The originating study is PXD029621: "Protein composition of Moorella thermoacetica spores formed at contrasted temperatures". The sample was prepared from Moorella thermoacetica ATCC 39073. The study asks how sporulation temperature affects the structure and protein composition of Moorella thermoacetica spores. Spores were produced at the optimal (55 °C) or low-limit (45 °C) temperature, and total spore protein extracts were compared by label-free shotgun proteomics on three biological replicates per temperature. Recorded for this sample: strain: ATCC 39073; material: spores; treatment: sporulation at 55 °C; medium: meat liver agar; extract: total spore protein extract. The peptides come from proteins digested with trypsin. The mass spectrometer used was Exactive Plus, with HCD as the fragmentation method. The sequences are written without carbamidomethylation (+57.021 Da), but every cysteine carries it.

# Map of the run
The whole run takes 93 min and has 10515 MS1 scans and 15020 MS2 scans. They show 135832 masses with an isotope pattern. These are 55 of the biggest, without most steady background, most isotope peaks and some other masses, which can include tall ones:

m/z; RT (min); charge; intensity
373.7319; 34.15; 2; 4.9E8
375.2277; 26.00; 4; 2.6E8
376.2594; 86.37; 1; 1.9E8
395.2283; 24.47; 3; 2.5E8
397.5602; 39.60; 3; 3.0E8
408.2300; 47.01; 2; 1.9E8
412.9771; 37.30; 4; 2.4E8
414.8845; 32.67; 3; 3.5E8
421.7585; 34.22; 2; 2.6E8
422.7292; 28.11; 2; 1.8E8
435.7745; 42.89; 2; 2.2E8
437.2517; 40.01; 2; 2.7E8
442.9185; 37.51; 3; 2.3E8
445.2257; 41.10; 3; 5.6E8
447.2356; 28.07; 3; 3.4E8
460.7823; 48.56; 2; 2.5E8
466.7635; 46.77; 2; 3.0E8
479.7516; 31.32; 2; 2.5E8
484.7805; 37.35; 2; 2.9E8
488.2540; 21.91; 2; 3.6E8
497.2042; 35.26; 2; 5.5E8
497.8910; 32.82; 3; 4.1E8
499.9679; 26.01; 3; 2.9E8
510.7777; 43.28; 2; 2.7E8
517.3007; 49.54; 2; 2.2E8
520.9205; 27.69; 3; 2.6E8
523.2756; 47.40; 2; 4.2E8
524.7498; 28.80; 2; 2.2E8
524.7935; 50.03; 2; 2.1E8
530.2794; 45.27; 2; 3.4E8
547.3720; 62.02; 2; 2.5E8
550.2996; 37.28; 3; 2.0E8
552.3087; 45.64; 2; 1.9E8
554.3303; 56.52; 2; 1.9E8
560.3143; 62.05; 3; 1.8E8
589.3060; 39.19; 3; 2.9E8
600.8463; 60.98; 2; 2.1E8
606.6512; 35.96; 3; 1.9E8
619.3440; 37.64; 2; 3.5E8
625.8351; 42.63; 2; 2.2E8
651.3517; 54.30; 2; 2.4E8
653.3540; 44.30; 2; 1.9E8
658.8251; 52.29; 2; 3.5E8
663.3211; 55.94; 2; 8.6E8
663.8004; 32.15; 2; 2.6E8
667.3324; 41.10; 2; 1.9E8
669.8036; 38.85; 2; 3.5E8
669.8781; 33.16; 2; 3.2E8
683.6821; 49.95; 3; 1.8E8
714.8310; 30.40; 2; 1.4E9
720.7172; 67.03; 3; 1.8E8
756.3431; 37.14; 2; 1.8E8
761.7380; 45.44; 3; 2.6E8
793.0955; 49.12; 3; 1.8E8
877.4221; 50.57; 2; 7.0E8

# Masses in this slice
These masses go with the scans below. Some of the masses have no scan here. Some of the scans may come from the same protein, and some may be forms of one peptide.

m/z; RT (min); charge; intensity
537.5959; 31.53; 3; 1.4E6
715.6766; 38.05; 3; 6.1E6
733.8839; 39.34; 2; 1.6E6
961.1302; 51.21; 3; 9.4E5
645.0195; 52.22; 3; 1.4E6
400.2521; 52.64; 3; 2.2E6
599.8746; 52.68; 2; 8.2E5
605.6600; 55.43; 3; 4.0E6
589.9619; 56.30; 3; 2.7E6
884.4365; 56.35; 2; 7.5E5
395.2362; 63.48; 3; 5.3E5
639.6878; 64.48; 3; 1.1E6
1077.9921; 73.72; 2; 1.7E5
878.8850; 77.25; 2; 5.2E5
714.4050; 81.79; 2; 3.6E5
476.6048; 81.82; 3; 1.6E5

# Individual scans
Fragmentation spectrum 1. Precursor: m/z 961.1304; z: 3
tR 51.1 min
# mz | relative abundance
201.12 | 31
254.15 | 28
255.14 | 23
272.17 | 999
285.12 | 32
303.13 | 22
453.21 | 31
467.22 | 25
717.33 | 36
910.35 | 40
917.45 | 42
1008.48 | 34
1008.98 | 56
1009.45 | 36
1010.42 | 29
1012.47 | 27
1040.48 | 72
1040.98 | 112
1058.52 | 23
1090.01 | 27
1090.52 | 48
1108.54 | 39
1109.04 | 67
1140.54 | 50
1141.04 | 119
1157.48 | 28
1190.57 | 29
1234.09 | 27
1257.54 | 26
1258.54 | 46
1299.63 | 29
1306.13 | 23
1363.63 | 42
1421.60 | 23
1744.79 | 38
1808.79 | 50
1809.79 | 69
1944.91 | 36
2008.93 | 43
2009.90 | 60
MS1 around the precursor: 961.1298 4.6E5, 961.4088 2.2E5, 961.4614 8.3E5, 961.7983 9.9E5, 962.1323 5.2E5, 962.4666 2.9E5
Putative peptide: ISAGSSVTVGGYARPDGM[+15.9949]APQFEISDPR
Conf.: 60%
Competing matches: another sequence or form [40%]
Source protein: Tyrosine lyase ThiH (Moth_1664, Q2RHX3), if the peptide is right
Annotation: 201.12 (b2) | 254.15 (b3-H2O) | 255.14 (y2-NH3) | 272.17 (y2) | 303.13 (internal SAGS) | 1008.48 (y19-CH4SO++) | 1008.98 (y19-CH4SO++ iso1) | 1040.48 (y19++) | 1040.98 (y19++ iso1) | 1090.01 (y20++) | 1090.52 (y20++ iso1) | 1108.54 (y21-CH4SO++) | 1109.04 (y21-CH4SO++ iso1) | 1140.54 (y21++) | 1141.04 (y21++ iso1) | 1299.63 (y12-CH4SO) | 1363.63 (y12)

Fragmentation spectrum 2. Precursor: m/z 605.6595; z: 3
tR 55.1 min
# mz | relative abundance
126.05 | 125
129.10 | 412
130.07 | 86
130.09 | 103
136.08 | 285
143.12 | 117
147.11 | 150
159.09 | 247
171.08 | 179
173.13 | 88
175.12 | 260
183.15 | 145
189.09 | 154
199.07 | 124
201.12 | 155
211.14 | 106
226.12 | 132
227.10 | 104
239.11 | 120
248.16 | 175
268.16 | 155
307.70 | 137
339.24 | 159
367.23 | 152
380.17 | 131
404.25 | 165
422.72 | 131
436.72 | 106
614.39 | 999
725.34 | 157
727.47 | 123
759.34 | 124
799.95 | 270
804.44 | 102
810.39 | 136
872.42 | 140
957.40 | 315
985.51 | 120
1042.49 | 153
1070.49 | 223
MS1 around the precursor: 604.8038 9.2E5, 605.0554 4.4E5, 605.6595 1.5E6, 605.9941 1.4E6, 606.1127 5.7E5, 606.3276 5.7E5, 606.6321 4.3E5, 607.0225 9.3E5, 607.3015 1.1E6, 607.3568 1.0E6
Putative peptide: ESPEFRDNILPLGVTK
Conf.: 90%
Source protein: Tyrosine lyase ThiH (Moth_1664, Q2RHX3)
Annotation: 129.10 (y1-H2O) | 130.09 (y1-NH3) | 147.11 (y1) | 173.13 (internal VT-CO) | 183.15 (internal LP-CO) | 189.09 (a2) | 199.07 (b2-H2O) | 201.12 (internal VT) | 211.14 (internal LP) | 227.10 (internal PE) | 248.16 (y2) | 268.16 (internal PLG) | 307.70 (y6++) | 367.23 (internal PLGV) | 404.25 (y4) | 614.39 (y6) | 727.47 (y7) | 759.34 (internal PEFRDN) | 799.95 (y14++) | 957.40 (b8-H2O) | 1070.49 (b9-H2O)

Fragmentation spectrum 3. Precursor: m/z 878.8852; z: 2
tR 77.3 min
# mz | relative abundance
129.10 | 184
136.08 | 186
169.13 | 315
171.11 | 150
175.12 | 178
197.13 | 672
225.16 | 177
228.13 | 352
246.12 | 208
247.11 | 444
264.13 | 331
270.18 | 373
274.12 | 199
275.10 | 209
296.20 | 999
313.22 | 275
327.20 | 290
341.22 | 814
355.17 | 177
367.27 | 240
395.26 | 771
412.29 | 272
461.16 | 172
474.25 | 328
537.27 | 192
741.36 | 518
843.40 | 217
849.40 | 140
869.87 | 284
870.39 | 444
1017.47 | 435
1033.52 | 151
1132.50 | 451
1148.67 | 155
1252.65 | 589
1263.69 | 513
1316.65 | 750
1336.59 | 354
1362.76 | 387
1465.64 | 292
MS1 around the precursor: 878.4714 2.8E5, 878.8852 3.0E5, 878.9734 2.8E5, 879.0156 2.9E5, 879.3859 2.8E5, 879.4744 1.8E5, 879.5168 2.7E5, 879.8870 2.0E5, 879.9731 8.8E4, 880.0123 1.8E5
Putative peptide: QYEGFDFEGFFQSR
Conf.: 99%
Source protein: Tyrosine lyase ThiH (Moth_1664, Q2RHX3)
Annotation: 136.08 (immonium Y) | 175.12 (y1) | 264.13 (a2) | 274.12 (b2-H2O) | 275.10 (b2-NH3) | 461.16 (b4-NH3) | 537.27 (y4) | 741.36 (y6) | 869.87 (parent-H2O++) | 1017.47 (y8) | 1132.50 (y9) | 1336.59 (y11) | 1465.64 (y12)
Another precursor seems to contribute: LGVAVPWAILM[+15.9949]DPTEK [z=2] - 171.11 (b2) | 270.18 (b3) | 341.22 (b4) | 474.25 (y4) | 849.40 (y7) | 1033.52 (y9) | 1316.65 (y11)

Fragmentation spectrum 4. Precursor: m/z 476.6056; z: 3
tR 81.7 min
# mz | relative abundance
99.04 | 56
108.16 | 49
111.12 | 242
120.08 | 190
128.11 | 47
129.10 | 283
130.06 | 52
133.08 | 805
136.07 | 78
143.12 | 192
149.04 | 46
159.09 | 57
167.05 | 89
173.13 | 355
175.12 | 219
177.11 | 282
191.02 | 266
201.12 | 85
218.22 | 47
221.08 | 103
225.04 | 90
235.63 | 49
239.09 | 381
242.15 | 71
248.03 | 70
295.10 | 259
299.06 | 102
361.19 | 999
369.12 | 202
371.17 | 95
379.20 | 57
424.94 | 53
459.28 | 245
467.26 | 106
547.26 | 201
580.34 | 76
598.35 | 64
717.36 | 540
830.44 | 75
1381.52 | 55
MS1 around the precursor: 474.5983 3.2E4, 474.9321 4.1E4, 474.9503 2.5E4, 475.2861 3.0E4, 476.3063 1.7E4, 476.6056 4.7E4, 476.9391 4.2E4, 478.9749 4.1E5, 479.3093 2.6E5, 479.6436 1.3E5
Putative peptide: TVGVGALLGLADWR
Conf.: 90%
Source protein: Tyrosine lyase ThiH (Moth_1664, Q2RHX3)
Annotation: 159.09 (immonium W) | 173.13 (a2) | 175.12 (y1) | 201.12 (b2) | 242.15 (internal GAL) | 361.19 (y2) | 467.26 (b6-H2O) | 547.26 (y4) | 580.34 (b7-H2O) | 598.35 (b7) | 717.36 (y6) | 830.44 (y7)

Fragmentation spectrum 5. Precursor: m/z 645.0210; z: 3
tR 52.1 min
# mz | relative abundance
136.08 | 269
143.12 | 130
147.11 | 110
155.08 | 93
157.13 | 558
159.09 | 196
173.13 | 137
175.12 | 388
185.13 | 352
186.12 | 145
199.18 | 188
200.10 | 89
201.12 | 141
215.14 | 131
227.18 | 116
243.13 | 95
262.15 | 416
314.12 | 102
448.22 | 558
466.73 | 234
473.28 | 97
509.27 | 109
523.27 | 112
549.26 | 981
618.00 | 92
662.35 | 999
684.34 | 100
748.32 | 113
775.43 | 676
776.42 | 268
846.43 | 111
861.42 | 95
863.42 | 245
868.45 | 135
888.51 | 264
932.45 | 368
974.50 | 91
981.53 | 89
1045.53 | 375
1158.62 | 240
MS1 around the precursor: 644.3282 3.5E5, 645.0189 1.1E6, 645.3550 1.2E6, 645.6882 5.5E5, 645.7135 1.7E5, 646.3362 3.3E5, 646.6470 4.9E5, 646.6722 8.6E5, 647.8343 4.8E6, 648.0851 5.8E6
Putative peptide: AIAQTGM[+15.9949]KDILILTGESR
Conf.: 99%
Source protein: Tyrosine lyase ThiH (Moth_1664, Q2RHX3)
Annotation: 157.13 (a2) | 175.12 (y1) | 185.13 (b2) | 199.18 (internal IL-CO) | 200.10 (internal AQ) | 215.14 (internal LT) | 227.18 (internal IL) | 262.15 (y2) | 448.22 (y4) | 466.73 (b9++) | 523.27 (b10++) | 549.26 (y5) | 662.35 (y6) | 775.43 (y7) | 868.45 (b9-CH4SO) | 888.51 (y8) | 932.45 (b9) | 981.53 (b10-CH4SO) | 1045.53 (b10) | 1158.62 (b11)

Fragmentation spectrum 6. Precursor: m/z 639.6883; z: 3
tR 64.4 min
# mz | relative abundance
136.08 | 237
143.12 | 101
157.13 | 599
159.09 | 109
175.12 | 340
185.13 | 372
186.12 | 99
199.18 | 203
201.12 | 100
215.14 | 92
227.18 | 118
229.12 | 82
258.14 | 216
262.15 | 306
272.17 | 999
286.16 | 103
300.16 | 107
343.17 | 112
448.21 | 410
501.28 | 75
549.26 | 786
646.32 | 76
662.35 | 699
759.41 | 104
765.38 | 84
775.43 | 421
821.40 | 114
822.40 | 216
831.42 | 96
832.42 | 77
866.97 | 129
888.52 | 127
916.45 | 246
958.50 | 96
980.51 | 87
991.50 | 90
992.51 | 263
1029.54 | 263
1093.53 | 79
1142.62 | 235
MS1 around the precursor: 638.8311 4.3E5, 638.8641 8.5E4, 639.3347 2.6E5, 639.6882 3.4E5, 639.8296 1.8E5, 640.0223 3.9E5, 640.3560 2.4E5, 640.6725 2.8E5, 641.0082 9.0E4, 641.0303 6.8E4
Against scan 5, the neutral mass is about 16.00 Da lighter. Shared peaks include that scan's b2, y1, y2, y4, y5, y6, y7 and y8. Moved by the same mass: scan 5's b9 to 916.45, b10 to 1029.54, b11 to 1142.62.
Putative peptide: AIAQTGMKDILILTGESR
Conf.: 99%
Source protein: Tyrosine lyase ThiH (Moth_1664, Q2RHX3)
Annotation: 157.13 (a2) | 175.12 (y1) | 185.13 (b2) | 199.18 (internal IL-CO) | 201.12 (internal DI-CO) | 215.14 (internal LT) | 227.18 (internal IL) | 229.12 (internal DI) | 262.15 (y2) | 448.21 (y4) | 549.26 (y5) | 662.35 (y6) | 775.43 (y7) | 866.97 (y16++) | 888.52 (y8) | 916.45 (b9) | 1029.54 (b10) | 1142.62 (b11)

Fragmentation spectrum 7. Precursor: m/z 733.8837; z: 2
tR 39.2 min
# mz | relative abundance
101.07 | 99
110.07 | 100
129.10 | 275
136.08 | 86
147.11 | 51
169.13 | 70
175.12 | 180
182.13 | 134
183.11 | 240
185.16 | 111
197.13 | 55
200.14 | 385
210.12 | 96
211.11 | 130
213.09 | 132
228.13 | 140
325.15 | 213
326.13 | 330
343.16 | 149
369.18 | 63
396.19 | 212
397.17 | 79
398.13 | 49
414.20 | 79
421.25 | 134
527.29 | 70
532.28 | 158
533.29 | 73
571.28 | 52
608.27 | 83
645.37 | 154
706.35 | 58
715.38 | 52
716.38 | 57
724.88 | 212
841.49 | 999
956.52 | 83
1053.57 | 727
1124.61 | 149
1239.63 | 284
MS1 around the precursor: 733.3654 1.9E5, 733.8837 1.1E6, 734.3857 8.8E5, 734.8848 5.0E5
Putative peptide: QVDAPDPVLSQAAR
Conf.: 99%
Source protein: Trans-hexaprenyltranstransferase (Moth_1252, Q2RJ23)
Annotation: 101.07 (a1) | 169.13 (internal PV-CO) | 175.12 (y1) | 197.13 (internal PV) | 200.14 (a2) | 210.12 (b2-H2O) | 211.11 (b2-NH3) | 213.09 (internal PD) | 228.13 (b2) | 325.15 (b3-H2O) | 326.13 (b3-NH3) | 343.16 (b3) | 396.19 (b4-H2O) | 397.17 (b4-NH3) | 414.20 (b4) | 421.25 (y8++) | 527.29 (y10++) | 532.28 (y5) | 608.27 (b6-H2O) | 645.37 (y6) | 724.88 (parent-H2O++) | 841.49 (y8) | 956.52 (y9) | 1053.57 (y10) | 1124.61 (y11) | 1239.63 (y12)

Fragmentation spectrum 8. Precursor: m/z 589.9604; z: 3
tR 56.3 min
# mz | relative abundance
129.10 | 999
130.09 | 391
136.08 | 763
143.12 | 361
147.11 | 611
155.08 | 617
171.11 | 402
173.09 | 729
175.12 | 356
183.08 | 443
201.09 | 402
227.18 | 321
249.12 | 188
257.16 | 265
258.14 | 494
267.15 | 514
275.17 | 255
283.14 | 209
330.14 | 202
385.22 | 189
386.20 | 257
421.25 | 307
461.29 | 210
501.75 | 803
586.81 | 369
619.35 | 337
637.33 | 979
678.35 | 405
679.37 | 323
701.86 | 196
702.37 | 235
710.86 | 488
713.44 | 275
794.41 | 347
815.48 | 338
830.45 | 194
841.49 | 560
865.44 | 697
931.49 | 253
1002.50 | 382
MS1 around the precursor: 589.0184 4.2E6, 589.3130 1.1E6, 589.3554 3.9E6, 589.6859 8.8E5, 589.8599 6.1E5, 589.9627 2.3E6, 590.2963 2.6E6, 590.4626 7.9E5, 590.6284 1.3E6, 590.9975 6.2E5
Putative peptide: EAFFTGLHADYLQQK
Conf.: 99%
Source protein: Tyrosine lyase ThiH (Moth_1664, Q2RHX3)
Annotation: 129.10 (y1-H2O) | 130.09 (y1-NH3) | 136.08 (immonium Y) | 143.12 (internal GL-CO) | 147.11 (y1) | 171.11 (internal GL) | 173.09 (a2) | 183.08 (b2-H2O) | 201.09 (b2) | 249.12 (internal FT) | 257.16 (y2-H2O) | 258.14 (y2-NH3) | 275.17 (y2) | 330.14 (b3-H2O) | 385.22 (y3-H2O) | 386.20 (y3-NH3) | 501.75 (y8++) | 586.81 (y10++) | 637.33 (y11++) | 679.37 (y5) | 701.86 (y12-H2O++) | 710.86 (y12++) | 794.41 (y6) | 865.44 (y7) | 1002.50 (y8)

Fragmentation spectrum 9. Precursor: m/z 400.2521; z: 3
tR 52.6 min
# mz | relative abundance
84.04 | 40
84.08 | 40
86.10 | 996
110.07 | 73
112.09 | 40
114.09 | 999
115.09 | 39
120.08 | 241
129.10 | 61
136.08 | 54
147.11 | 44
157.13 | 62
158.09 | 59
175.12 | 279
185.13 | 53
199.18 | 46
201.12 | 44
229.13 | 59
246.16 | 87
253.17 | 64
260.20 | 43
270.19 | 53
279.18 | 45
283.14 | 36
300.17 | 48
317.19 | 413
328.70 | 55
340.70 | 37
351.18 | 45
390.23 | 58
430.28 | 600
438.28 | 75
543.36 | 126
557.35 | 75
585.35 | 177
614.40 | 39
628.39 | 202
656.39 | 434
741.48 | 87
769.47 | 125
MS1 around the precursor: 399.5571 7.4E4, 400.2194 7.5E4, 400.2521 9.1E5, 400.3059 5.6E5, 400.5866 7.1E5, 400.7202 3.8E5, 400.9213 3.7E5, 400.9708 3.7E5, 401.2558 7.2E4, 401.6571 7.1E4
Putative peptide: LRPAFAILAAR
Conf.: 99%
Source protein: Trans-hexaprenyltranstransferase (Moth_1252, Q2RJ23)
Annotation: 86.10 (immonium L/I) | 112.09 (immonium R-NH3) | 120.08 (immonium F) | 157.13 (internal AI-CO) | 158.09 (y1-NH3) | 175.12 (y1) | 185.13 (internal AI) | 229.13 (y2-NH3) | 246.16 (y2) | 253.17 (b2-NH3) | 270.19 (b2) | 300.17 (y3-NH3) | 317.19 (y3) | 328.70 (b6++) | 430.28 (y4) | 438.28 (b4) | 543.36 (y5) | 557.35 (a5) | 585.35 (b5) | 614.40 (y6) | 628.39 (a6) | 656.39 (b6) | 741.48 (a7) | 769.47 (b7)

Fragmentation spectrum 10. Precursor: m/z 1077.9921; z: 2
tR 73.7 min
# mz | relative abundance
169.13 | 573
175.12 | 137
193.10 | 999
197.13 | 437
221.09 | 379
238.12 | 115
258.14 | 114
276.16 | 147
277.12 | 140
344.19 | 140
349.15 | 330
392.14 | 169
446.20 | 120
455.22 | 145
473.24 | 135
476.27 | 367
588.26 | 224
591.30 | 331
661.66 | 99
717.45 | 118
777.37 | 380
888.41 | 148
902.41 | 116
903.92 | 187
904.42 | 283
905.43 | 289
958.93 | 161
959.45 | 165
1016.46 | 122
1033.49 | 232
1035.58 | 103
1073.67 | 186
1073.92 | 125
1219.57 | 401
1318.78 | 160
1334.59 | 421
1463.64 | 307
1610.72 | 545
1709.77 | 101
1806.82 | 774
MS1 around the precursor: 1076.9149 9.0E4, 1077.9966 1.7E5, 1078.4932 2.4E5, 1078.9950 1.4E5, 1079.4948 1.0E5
Putative peptide: GYQPVFEDWQQWDSLEK
Conf.: 99%
Source protein: Tyrosine lyase ThiH (Moth_1664, Q2RHX3)
Annotation: 169.13 (internal PV-CO) | 193.10 (a2) | 197.13 (internal PV) | 221.09 (b2) | 258.14 (y2-H2O) | 276.16 (y2) | 277.12 (internal FE) | 344.19 (internal PVF) | 349.15 (b3) | 392.14 (internal FED) | 446.20 (b4) | 473.24 (internal PVFE) | 476.27 (y4) | 588.26 (internal PVFED) | 591.30 (y5) | 777.37 (y6) | 888.41 (y7-NH3) | 903.92 (y14++) | 904.42 (y14++ iso1) | 905.43 (y7) | 958.93 (y15-H2O++) | 1016.46 (y8-NH3) | 1033.49 (y8) | 1219.57 (y9) | 1334.59 (y10) | 1463.64 (y11) | 1610.72 (y12) | 1709.77 (y13) | 1806.82 (y14)

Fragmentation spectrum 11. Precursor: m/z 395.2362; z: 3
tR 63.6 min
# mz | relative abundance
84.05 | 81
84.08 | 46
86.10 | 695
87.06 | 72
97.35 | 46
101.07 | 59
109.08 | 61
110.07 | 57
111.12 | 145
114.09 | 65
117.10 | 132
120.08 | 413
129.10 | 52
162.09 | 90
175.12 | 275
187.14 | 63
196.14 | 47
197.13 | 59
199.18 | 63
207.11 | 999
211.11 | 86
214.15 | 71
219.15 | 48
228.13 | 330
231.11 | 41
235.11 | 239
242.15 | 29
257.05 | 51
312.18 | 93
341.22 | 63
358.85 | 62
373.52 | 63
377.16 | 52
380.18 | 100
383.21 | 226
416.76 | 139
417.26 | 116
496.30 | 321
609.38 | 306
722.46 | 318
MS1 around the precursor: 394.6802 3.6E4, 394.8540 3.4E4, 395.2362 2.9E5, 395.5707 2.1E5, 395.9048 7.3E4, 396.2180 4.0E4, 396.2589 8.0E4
Putative peptide: SFVQILLAHR
Conf.: 99%
Source protein: Tyrosine lyase ThiH (Moth_1664, Q2RHX3)
Annotation: 84.05 (immonium Q-NH3) | 86.10 (immonium L/I) | 101.07 (immonium Q) | 110.07 (immonium H) | 120.08 (immonium F) | 175.12 (y1) | 207.11 (a2) | 214.15 (internal QI-CO) | 228.13 (internal VQ) | 235.11 (b2) | 242.15 (internal QI) | 312.18 (y2) | 341.22 (internal VQI) | 383.21 (y3) | 417.26 (y7-NH3++) | 496.30 (y4) | 609.38 (y5) | 722.46 (y6)

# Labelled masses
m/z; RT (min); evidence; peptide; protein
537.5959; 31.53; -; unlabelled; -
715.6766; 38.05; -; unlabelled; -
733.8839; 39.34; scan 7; QVDAPDPVLSQAAR; Trans-hexaprenyltranstransferase (Q2RJ23)
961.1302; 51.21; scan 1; ISAGSSVTVGGYARPDGM[+15.9949]APQFEISDPR (uncertain); Tyrosine lyase ThiH (Q2RHX3), if the peptide is right
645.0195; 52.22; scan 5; AIAQTGM[+15.9949]KDILILTGESR; Tyrosine lyase ThiH (Q2RHX3)
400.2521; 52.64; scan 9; LRPAFAILAAR; Trans-hexaprenyltranstransferase (Q2RJ23)
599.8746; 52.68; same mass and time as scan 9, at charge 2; LRPAFAILAAR; Trans-hexaprenyltranstransferase (Q2RJ23)
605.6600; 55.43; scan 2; ESPEFRDNILPLGVTK; Tyrosine lyase ThiH (Q2RHX3)
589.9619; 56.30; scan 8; EAFFTGLHADYLQQK; Tyrosine lyase ThiH (Q2RHX3)
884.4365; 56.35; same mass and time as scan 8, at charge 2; EAFFTGLHADYLQQK; Tyrosine lyase ThiH (Q2RHX3)
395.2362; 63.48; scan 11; SFVQILLAHR; Tyrosine lyase ThiH (Q2RHX3)
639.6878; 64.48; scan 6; AIAQTGMKDILILTGESR; Tyrosine lyase ThiH (Q2RHX3)
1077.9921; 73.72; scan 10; GYQPVFEDWQQWDSLEK; Tyrosine lyase ThiH (Q2RHX3)
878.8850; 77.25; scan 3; QYEGFDFEGFFQSR; Tyrosine lyase ThiH (Q2RHX3)
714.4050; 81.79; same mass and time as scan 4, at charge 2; TVGVGALLGLADWR; Tyrosine lyase ThiH (Q2RHX3)
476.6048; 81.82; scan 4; TVGVGALLGLADWR; Tyrosine lyase ThiH (Q2RHX3)

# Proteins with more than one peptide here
- Scans 2, 3, 4, 5, 6, 8, 10 and 11: 7 peptides of Tyrosine lyase ThiH (Moth_1664, Q2RHX3). These scans cover residues 9-22, 115-132, 217-230, 232-246, 276-285, 299-314 and 355-371 of its 376 residues. Scan 1 may belong here too.
- Scans 7 and 9: 2 peptides of Trans-hexaprenyltranstransferase (Moth_1252, Q2RJ23). These scans cover residues 24-37 and 47-57 of its 322 residues.